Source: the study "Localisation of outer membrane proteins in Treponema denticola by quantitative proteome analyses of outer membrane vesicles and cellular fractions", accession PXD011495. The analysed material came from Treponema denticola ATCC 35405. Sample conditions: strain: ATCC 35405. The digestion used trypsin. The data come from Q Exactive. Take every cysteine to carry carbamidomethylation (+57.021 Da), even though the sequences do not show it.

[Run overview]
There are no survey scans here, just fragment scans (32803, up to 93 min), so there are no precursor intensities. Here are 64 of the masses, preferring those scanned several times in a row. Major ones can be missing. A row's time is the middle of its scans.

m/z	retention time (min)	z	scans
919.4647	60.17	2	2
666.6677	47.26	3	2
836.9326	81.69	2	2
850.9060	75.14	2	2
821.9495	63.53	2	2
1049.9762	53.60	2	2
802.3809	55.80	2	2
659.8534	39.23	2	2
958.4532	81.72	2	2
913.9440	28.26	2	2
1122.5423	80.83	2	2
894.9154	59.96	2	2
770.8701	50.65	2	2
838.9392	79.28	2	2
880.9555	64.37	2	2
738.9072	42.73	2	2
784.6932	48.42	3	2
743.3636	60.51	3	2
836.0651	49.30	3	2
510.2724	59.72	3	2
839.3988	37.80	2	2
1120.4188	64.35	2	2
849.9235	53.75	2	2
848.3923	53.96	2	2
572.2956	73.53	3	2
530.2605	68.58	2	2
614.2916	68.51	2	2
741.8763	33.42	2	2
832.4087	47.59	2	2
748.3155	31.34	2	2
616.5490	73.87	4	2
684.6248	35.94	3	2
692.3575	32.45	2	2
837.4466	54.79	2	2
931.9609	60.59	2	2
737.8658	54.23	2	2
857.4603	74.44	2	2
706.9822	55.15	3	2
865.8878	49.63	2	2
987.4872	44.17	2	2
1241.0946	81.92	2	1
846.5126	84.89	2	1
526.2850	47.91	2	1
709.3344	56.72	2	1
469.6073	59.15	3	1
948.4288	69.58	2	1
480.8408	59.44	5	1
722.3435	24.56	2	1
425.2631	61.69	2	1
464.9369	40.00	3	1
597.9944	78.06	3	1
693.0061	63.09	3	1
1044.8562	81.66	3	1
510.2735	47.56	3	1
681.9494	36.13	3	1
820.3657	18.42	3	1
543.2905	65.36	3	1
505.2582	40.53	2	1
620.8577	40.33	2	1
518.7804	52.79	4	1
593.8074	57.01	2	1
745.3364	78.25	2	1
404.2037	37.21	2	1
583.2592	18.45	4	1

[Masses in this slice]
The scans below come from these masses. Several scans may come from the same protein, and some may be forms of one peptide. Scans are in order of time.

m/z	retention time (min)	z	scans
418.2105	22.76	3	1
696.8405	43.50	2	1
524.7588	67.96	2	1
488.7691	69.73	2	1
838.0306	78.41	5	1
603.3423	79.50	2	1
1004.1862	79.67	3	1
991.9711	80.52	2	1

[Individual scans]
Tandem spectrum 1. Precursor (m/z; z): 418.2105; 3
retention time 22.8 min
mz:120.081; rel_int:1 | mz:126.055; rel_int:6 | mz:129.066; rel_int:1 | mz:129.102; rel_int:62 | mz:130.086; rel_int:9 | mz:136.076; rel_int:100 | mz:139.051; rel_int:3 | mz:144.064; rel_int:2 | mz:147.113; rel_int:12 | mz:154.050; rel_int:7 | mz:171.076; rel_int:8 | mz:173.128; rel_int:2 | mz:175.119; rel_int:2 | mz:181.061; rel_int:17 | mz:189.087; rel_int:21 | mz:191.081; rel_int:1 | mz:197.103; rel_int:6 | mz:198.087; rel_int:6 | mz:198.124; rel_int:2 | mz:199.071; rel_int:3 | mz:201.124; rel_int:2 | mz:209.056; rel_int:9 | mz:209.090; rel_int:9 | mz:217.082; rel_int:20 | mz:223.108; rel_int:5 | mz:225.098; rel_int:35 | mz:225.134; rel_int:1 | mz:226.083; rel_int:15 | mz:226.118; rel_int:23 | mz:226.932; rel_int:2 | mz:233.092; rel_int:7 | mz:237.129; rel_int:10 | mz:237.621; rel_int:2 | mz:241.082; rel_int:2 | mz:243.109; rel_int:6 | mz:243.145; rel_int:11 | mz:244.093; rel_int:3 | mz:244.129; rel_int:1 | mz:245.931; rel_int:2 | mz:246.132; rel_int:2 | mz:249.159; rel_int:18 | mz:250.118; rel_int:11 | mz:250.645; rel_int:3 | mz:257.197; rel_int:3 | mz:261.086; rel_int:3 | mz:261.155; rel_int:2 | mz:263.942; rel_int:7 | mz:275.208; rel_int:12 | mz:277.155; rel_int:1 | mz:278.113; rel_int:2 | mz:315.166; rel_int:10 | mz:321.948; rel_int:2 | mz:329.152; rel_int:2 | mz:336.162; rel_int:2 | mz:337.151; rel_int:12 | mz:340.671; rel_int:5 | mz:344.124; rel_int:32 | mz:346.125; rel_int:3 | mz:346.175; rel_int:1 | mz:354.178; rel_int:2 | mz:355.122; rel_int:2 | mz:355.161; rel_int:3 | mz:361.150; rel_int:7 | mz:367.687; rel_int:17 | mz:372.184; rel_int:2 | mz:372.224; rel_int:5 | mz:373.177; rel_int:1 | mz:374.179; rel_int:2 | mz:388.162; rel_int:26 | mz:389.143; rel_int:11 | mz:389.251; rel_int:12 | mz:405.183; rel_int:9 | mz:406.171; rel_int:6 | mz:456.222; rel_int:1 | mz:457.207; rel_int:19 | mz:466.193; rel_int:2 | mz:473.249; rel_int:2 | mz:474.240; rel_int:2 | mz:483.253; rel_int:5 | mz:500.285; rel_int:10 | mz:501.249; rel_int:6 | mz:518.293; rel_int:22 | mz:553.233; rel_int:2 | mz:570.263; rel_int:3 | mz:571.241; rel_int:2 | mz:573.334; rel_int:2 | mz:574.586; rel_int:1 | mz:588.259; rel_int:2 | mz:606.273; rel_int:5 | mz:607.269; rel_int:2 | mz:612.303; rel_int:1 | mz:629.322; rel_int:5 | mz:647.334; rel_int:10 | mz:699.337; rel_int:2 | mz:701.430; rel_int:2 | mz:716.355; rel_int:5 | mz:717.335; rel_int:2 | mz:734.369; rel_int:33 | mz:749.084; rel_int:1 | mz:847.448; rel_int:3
Putative peptide: QNYISEENKK
Confidence: confident
Labelled peaks:
y1-H2O: 129.102
y1-NH3: 130.086
immonium Y: 136.076
y1: 147.113
int IS-CO: 173.128
int SE-CO: 189.087
int SE-H2O: 199.071
int IS: 201.124
int SE: 217.082
b2-H2O: 225.098
b2-NH3: 226.083
b2: 243.109
int NK: 243.145
int EN: 244.093
int YI-CO: 249.159
int NY-CO: 250.118
y4-H2O(2+): 250.645
y2-H2O: 257.197
y2: 275.208
int YI: 277.155
int NY: 278.113
y5-H2O(2+): 315.166
int SEE: 346.125
y6(2+): 367.687
y3-NH3: 372.224
b3-H2O: 388.162
b3-NH3: 389.143
y3: 389.251
b3: 406.171
y4-H2O: 500.285
b4-H2O: 501.249
y4: 518.293
y5-H2O: 629.322
y5: 647.334
y6-H2O: 716.355
y6-NH3: 717.335
y6: 734.369
y7: 847.448

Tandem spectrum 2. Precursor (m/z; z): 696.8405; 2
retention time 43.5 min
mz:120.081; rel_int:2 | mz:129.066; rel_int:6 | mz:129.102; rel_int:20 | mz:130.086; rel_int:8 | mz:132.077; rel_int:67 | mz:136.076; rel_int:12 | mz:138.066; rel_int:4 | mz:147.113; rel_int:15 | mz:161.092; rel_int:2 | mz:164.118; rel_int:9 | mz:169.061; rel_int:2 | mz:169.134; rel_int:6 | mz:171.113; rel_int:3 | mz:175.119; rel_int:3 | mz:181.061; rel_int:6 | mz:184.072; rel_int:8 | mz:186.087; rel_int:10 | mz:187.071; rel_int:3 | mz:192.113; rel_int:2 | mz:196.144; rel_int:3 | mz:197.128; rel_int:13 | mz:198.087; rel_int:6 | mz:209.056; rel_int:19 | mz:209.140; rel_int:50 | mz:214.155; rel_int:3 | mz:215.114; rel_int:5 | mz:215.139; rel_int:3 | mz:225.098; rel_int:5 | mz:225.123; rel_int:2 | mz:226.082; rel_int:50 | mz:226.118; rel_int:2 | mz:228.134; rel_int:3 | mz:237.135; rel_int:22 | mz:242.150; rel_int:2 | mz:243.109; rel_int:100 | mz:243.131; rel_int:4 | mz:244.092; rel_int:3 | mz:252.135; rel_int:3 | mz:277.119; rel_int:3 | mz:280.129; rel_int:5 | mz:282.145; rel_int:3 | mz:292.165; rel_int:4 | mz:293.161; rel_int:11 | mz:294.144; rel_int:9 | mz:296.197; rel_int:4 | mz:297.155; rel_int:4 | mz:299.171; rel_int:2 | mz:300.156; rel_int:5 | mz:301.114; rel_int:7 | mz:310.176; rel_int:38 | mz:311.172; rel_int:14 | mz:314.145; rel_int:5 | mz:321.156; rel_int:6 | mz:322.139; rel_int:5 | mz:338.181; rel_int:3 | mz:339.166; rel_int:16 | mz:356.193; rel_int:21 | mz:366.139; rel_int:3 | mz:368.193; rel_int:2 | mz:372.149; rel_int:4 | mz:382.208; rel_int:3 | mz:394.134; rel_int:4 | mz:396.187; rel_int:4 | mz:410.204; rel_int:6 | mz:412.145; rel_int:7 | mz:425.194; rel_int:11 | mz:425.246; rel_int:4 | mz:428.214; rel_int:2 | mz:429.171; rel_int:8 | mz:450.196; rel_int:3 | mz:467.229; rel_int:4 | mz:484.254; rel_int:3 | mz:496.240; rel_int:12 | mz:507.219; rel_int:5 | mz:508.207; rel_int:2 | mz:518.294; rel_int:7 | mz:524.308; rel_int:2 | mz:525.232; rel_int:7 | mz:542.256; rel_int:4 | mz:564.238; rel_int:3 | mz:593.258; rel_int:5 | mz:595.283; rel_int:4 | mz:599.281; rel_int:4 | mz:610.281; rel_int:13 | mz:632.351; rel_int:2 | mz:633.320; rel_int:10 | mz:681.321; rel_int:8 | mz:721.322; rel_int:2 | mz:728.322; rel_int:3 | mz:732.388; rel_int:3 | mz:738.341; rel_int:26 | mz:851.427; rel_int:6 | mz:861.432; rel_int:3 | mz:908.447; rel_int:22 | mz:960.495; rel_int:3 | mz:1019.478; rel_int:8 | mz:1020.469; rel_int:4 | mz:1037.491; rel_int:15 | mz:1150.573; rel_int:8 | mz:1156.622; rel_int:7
Putative peptide: NQIEGLGANADYK
Confidence: confident
Labelled peaks:
int GA: 129.066
y1-H2O: 129.102
y1-NH3: 130.086
immonium Y: 136.076
y1: 147.113
int EG-H2O: 169.061
int GL: 171.113
int AN: 186.087
int EG: 187.071
int QI-CO: 214.155
a2: 215.114
int IE-CO: 215.139
b2-H2O: 225.098
int IE-H2O: 225.123
b2-NH3: 226.082
int GLG: 228.134
int QI: 242.150
b2: 243.109
int IE: 243.131
int IEG-H2O: 282.145
y2-H2O: 292.165
int GLGA: 299.171
int IEG: 300.156
int NAD: 301.114
y2: 310.176
int GANA: 314.145
b3-H2O: 338.181
b3-NH3: 339.166
b3: 356.193
int ANAD: 372.149
int QIEG: 428.214
b4-H2O: 467.229
y4: 496.240
b5-NH3: 525.232
b5: 542.256
y5-NH3: 593.258
y5: 610.281
y6: 681.321
y7-NH3: 721.322
y7: 738.341
y8: 851.427
y9: 908.447
y10-H2O: 1019.478
y10-NH3: 1020.469
y10: 1037.491
y11: 1150.573

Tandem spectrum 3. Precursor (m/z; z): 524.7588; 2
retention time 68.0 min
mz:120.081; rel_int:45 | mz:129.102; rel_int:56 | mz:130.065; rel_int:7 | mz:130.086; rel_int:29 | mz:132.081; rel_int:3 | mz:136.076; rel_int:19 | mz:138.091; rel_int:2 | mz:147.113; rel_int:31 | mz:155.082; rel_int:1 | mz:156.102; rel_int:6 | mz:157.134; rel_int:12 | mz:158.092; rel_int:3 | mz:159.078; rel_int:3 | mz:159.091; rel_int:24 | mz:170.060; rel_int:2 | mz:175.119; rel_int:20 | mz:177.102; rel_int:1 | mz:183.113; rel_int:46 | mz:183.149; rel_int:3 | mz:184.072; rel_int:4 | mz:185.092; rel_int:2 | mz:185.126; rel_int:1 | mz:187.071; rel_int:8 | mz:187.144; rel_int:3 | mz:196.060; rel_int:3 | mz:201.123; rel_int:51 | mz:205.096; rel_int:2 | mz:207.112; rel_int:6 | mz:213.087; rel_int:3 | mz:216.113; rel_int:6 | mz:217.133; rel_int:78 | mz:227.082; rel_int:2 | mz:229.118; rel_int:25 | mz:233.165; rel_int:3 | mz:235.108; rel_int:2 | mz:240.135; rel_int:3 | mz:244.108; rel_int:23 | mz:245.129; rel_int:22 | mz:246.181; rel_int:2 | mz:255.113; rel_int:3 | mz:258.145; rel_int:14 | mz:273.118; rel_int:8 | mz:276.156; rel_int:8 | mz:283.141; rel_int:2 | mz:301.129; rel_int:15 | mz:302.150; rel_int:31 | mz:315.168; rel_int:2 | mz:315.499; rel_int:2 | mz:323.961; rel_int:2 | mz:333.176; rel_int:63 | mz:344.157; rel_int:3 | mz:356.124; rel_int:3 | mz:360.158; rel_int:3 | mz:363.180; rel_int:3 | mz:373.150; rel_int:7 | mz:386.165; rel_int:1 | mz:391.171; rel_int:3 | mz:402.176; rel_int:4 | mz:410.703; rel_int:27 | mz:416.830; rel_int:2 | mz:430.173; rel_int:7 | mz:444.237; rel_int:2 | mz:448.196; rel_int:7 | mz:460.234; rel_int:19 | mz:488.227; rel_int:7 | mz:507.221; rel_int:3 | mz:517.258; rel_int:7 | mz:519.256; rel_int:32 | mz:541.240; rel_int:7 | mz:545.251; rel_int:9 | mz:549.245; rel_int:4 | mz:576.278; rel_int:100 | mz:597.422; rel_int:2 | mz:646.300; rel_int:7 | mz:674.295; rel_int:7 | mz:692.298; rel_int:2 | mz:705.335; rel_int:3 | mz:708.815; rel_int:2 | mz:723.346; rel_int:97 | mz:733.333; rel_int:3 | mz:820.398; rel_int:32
Putative peptide: LDPFGWGEK
Confidence: confident
Labelled peaks:
immonium F: 120.081
y1-H2O: 129.102
y1-NH3: 130.086
y1: 147.113
int GE-CO: 159.078
immonium W: 159.091
int FG-CO: 177.102
int DP-CO: 185.092
int GE: 187.071
a2: 201.123
int FG: 205.096
int DP: 213.087
int GW-CO: 216.113
int PF-CO: 217.133
b2: 229.118
int GW: 244.108
int PF: 245.129
y2-H2O: 258.145
y2: 276.156
int GWG: 301.129
int PFG: 302.150
y3-H2O: 315.168
y3: 333.176
int DPF: 360.158
int WGE: 373.150
y7(2+): 410.703
int GWGE: 430.173
int FGWG: 448.196
int PFGW: 488.227
y4: 519.256
int PFGWG: 545.251
y5: 576.278
int PFGWGE: 674.295
y6-H2O: 705.335
y6: 723.346
y7: 820.398

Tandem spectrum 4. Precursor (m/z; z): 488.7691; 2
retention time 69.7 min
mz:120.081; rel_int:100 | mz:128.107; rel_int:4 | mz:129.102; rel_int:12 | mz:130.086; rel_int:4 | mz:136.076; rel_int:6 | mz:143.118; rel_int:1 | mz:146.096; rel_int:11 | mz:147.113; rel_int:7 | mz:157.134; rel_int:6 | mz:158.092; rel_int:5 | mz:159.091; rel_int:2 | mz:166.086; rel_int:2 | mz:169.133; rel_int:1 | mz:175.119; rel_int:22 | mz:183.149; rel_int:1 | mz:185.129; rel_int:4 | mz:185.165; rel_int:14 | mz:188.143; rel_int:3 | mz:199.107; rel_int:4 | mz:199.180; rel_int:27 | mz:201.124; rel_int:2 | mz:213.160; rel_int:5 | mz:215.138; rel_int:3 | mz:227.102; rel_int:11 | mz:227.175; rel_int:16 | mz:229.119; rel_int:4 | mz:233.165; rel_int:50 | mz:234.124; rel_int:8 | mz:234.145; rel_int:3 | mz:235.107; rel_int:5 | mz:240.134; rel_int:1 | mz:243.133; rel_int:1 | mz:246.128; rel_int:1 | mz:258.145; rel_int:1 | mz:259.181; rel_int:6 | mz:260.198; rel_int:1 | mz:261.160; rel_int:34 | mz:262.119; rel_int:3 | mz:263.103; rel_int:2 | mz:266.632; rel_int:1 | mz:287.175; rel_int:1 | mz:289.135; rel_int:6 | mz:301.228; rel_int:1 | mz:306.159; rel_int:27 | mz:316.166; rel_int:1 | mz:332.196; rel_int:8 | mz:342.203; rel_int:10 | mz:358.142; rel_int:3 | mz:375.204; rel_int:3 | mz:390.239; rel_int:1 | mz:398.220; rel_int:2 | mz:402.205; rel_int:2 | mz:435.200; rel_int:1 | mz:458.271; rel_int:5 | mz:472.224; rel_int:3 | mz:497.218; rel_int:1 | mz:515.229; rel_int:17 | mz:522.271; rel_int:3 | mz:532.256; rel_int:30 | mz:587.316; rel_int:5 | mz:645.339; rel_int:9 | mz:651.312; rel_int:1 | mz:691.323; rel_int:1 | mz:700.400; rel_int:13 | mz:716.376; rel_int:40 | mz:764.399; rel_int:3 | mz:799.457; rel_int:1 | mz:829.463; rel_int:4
Putative peptide: FLALPEMR
Confidence: confident
Labelled peaks:
immonium F: 120.081
int LA-CO: 157.134
y1-NH3: 158.092
y1: 175.119
int LA: 185.129
int PE-CO: 199.107
int PE: 227.102
a2: 233.165
b2: 261.160
y4(2+): 266.632
y2-NH3: 289.135
y2: 306.159
b3: 332.196
int PEM: 358.142
y3: 435.200
y4-NH3: 515.229
y4: 532.256
y5: 645.339
y6: 716.376
y7: 829.463

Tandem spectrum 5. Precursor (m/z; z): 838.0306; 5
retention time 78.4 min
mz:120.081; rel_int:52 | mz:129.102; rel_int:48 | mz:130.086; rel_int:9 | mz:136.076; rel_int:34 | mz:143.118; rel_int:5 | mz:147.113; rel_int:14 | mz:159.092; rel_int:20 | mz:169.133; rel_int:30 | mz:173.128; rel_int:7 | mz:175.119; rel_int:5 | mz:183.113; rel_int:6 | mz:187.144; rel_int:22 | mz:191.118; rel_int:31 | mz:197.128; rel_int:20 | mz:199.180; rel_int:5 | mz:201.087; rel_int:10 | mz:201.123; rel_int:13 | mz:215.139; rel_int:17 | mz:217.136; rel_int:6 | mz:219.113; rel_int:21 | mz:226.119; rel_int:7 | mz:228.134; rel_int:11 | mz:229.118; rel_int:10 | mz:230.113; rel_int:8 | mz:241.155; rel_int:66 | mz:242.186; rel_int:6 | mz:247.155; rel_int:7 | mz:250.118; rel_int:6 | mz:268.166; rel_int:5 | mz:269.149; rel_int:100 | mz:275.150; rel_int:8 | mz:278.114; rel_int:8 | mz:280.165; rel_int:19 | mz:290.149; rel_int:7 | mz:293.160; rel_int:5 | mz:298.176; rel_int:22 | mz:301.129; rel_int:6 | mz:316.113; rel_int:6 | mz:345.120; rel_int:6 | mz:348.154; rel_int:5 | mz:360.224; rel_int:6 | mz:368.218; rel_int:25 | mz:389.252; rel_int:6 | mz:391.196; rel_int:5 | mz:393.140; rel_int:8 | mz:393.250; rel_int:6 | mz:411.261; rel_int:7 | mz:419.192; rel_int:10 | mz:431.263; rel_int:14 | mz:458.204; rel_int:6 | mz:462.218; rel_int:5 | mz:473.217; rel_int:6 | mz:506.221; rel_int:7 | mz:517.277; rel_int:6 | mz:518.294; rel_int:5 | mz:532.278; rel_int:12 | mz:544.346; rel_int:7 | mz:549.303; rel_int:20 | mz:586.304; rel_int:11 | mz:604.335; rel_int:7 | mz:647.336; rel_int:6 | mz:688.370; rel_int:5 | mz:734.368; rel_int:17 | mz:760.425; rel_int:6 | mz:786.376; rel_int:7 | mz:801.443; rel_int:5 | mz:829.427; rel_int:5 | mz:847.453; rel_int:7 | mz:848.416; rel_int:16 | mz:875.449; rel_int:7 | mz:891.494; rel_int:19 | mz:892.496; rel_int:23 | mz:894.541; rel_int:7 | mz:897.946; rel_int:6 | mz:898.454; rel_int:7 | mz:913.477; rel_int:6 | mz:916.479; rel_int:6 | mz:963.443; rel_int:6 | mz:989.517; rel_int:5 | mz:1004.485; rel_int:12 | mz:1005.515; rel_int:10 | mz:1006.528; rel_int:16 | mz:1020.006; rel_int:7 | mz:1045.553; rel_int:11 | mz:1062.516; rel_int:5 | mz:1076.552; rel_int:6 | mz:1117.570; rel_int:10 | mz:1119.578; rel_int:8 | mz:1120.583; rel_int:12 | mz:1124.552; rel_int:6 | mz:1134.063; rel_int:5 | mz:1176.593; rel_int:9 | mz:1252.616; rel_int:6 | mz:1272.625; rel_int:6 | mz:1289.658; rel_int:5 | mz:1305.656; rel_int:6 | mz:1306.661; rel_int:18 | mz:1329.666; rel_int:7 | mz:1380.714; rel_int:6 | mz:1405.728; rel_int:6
Putative peptide: AFAELKPSCIPVTILNYDIMLDEAVKQNYISEENKK via the M+2 peak
Confidence: tentative
Runners-up: AFAELKPSCIPVTILN[+0.9840]YDIMLDEAVKQNYISEENKK via the M+1 peak - doubtful
Deamidation and a 13C precursor both add about 1 Da.
Labelled peaks (top candidate):
immonium F: 120.081
y1-H2O: 129.102
y1-NH3: 130.086
immonium Y: 136.076
y1: 147.113
a2: 191.118
b2: 219.113
int PVT-H2O: 280.165
b3: 290.149
int PVT: 298.176
int DEA: 316.113
int PSC: 345.120
int FAE: 348.154
y3: 389.252
a4: 391.196
int NYD: 393.140
int IPVT: 411.261
b4: 419.192
int PSCI: 458.204
int KPSC: 473.217
int LNYD: 506.221
y4: 518.294
b5: 532.278
y5: 647.336
y6: 734.368
y7: 847.453
y15(2+): 897.946
y15(2+)+i: 898.454
b9: 1004.485
y17(2+): 1020.006
y18(2+): 1076.552
b10: 1117.570
y9: 1124.552
y19(2+): 1134.063
y10: 1252.616
y21(2+): 1272.625
y11: 1380.714

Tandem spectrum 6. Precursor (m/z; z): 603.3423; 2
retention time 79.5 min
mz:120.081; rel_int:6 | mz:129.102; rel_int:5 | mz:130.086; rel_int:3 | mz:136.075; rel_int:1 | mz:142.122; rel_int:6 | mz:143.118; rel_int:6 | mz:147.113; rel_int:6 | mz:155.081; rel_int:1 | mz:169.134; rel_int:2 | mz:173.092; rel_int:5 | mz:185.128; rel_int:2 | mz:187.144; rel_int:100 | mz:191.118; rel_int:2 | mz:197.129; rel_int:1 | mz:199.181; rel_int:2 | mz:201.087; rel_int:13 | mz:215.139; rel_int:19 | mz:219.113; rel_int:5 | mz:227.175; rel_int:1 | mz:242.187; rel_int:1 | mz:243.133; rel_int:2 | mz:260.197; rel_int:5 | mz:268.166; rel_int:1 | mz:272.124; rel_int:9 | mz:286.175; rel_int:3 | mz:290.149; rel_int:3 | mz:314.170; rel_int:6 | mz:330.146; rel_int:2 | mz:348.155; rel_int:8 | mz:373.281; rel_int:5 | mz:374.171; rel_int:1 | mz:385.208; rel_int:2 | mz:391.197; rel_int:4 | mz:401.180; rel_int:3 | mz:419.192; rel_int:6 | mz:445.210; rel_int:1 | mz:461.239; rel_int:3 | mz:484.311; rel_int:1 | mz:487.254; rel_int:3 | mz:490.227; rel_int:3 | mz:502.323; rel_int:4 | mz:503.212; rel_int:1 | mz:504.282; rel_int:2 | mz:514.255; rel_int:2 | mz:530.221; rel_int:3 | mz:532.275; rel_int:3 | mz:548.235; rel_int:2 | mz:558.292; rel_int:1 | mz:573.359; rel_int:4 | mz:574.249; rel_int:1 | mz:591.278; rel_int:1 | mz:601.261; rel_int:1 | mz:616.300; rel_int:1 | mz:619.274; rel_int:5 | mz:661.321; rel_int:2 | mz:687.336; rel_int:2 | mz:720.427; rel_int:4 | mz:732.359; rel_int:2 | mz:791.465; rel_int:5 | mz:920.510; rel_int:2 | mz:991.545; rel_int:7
Putative peptide: TIAEAFAELLK
Confidence: confident
Labelled peaks:
immonium F: 120.081
y1-H2O: 129.102
y1-NH3: 130.086
y1: 147.113
int AE-CO: 173.092
int IA: 185.128
a2: 187.144
int AF-CO: 191.118
b2-H2O: 197.129
int LL-CO: 199.181
int AE: 201.087
b2: 215.139
int AF: 219.113
int LL: 227.175
y2-H2O: 242.187
int EL: 243.133
y2: 260.197
b3-H2O: 268.166
int AEA: 272.124
b3: 286.175
int AFA: 290.149
int IAE: 314.170
int EAF-H2O: 330.146
int EAF: 348.155
y3: 373.281
int IAEA: 385.208
int AEAF: 419.192
int FAEL: 461.239
y4-H2O: 484.311
y4: 502.323
y5: 573.359
y6: 720.427
y7: 791.465
y8: 920.510
y9: 991.545

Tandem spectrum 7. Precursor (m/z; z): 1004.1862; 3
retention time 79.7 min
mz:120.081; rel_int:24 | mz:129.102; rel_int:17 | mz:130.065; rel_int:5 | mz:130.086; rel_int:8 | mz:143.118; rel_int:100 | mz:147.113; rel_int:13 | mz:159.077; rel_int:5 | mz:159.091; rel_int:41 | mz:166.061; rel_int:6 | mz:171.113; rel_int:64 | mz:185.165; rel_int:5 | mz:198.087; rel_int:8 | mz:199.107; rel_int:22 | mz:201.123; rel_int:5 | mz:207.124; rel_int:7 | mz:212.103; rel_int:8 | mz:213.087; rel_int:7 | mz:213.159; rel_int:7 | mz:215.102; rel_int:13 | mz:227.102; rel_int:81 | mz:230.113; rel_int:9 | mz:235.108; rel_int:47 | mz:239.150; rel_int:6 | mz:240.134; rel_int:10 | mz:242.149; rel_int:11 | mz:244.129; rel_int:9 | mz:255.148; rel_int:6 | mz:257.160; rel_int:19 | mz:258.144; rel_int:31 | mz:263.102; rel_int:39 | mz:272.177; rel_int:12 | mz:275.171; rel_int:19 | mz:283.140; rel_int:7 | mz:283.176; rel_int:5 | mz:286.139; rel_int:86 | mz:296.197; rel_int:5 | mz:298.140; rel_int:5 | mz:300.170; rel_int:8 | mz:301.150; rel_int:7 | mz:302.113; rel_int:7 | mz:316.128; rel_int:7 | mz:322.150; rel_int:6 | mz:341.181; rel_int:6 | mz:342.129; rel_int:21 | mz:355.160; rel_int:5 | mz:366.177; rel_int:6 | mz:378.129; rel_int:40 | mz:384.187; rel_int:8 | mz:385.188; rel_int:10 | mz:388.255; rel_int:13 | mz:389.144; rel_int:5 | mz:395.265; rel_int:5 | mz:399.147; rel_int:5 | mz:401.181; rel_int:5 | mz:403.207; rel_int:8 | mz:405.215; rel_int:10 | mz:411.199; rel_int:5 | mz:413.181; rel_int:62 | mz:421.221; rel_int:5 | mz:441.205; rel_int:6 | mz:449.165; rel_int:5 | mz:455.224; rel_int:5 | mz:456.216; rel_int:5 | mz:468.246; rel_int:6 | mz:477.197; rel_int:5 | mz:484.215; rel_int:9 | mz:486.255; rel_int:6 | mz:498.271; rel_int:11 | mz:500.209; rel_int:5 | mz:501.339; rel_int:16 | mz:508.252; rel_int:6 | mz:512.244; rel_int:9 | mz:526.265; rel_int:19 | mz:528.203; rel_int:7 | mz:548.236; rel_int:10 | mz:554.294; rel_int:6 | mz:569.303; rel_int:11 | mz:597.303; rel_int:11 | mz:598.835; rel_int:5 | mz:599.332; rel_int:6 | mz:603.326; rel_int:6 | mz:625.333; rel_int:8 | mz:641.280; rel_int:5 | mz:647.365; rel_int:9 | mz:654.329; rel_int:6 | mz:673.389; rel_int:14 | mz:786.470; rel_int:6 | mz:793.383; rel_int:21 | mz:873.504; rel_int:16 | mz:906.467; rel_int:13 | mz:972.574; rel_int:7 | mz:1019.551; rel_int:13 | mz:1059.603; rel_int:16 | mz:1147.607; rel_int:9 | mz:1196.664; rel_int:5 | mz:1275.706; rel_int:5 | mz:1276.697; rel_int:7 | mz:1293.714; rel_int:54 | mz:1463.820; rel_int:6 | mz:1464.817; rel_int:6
Putative peptide: AVDFDPEWLAGTATAGIPHSVSLGDLLQK via the M+2 peak
Confidence: confident
Labelled peaks:
immonium F: 120.081
y1-H2O: 129.102
y1-NH3: 130.086
a2: 143.118
y1: 147.113
int GT: 159.077
immonium W: 159.091
b2: 171.113
int PE-CO: 199.107
int SL: 201.123
int AGT-H2O: 212.103
int DP: 213.087
int VD: 215.102
int PE: 227.102
int AGT: 230.113
int DF-CO: 235.108
int LQ: 242.149
int ATA: 244.129
y2-H2O: 257.160
a3: 258.144
int DF: 263.102
y2: 275.171
b3: 286.139
y5-NH3(2+): 300.170
int AGTA: 301.150
int EW: 316.128
int PHS: 322.150
int DPE: 342.129
int DFD: 378.129
y3: 388.255
int HSVS: 411.199
int PEW: 413.181
int PHSV: 421.221
int VDFD: 477.197
y4: 501.339
int PHSVS: 508.252
int PEWL: 526.265
b5: 548.236
int PEWLA: 597.303
y11(2+): 598.835
y11(2+)+i: 599.332
y12(2+): 647.365
int PEWLAG: 654.329
y6: 673.389
y7: 786.470
y8: 873.504
y9: 972.574
y10: 1059.603
y11: 1196.664
y12-H2O: 1275.706
y12-NH3: 1276.697
y12: 1293.714
y14: 1463.820
y14+i: 1464.817

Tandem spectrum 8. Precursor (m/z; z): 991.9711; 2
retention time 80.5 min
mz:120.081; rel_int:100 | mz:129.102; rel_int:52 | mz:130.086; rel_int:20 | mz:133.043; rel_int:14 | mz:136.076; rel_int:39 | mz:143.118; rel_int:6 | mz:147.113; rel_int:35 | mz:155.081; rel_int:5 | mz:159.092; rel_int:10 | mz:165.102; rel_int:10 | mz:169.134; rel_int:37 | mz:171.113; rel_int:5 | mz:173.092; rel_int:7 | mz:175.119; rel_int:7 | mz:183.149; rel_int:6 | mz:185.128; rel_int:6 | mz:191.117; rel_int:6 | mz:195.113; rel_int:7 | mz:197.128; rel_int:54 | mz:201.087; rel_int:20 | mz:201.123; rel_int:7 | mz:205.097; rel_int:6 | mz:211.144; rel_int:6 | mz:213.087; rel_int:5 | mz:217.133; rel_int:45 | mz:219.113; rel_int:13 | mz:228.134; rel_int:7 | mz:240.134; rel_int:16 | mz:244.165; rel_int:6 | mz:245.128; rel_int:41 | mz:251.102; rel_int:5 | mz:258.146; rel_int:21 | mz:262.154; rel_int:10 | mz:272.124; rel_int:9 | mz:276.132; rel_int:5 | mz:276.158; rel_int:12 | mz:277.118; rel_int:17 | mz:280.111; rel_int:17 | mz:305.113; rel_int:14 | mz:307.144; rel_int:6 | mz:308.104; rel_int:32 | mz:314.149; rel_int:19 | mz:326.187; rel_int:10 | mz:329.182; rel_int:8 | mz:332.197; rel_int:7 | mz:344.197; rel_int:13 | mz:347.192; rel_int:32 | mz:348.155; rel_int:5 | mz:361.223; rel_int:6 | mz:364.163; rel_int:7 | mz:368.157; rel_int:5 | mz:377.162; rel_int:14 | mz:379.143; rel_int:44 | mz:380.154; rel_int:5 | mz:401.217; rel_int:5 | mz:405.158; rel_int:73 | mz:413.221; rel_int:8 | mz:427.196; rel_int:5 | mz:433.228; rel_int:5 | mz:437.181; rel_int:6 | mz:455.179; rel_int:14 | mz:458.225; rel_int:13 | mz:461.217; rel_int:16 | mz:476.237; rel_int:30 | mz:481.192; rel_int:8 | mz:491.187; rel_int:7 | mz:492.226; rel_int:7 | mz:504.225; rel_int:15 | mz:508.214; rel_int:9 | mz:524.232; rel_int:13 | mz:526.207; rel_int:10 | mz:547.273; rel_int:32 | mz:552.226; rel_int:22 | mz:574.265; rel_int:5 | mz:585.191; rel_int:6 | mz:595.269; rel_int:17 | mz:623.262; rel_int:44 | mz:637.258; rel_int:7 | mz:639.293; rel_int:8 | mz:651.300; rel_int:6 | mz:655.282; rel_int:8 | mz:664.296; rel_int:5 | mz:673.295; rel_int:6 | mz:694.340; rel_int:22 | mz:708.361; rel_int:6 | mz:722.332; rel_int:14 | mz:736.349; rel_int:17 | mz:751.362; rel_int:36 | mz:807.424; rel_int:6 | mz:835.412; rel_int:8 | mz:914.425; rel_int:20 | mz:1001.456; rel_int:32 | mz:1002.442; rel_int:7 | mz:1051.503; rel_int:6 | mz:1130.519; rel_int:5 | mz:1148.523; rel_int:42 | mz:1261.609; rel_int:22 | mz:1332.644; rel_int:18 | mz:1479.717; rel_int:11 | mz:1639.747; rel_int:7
Putative peptide: VPFCFAIFSYGFAEAEK
Confidence: confident
Labelled peaks:
immonium F: 120.081
y1-H2O: 129.102
y1-NH3: 130.086
immonium C(cam): 133.043
immonium Y: 136.076
y1: 147.113
a2: 169.134
int AE-CO: 173.092
int AI: 185.128
int FA-CO: 191.117
b2: 197.128
int AE: 201.087
int GF: 205.097
int PF-CO: 217.133
int FA: 219.113
int PF: 245.128
int SY: 251.102
y2-H2O: 258.146
int AEA: 272.124
int GFA: 276.132
y2: 276.158
int FC-CO: 280.111
int FC: 308.104
b3-H2O: 326.187
y3-H2O: 329.182
int FAI: 332.197
b3: 344.197
y3: 347.192
int FAE: 348.155
int YGF: 368.157
int CFA: 379.143
int PFC: 405.158
y4-H2O: 458.225
y4: 476.237
y9-H2O(2+): 492.226
b4: 504.225
y5: 547.273
int PFCF: 552.226
int PFCFA: 623.262
b5: 651.300
y6: 694.340
b6: 722.332
int PFCFAI: 736.349
y7: 751.362
a7: 807.424
b7: 835.412
y8: 914.425
y9: 1001.456
b9-H2O: 1051.503
y10-H2O: 1130.519
y10: 1148.523
y11: 1261.609
y12: 1332.644
y13: 1479.717
y14: 1639.747

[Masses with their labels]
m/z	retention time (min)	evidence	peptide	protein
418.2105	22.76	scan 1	QNYISEENKK	pyrE
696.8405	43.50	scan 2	NQIEGLGANADYK	pyrE
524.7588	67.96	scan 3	LDPFGWGEK	pyrE
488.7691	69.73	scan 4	FLALPEMR	pyrE
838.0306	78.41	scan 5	AFAELKPSCIPVTILNYDIMLDEAVKQNYISEENKK via the M+2 peak (uncertain)	pyrE
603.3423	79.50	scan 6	TIAEAFAELLK	pyrE
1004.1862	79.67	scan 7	AVDFDPEWLAGTATAGIPHSVSLGDLLQK via the M+2 peak	pyrE
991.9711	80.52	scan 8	VPFCFAIFSYGFAEAEK	pyrE

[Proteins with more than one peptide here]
- Scans 1, 2, 3, 4, 5, 6, 7 and 8: 8 peptides of Orotate phosphoribosyltransferase (pyrE, Q73NZ9). These scans cover residues 54-61, 63-102, 118-130, 161-213 and 220-228 of its 234 residues.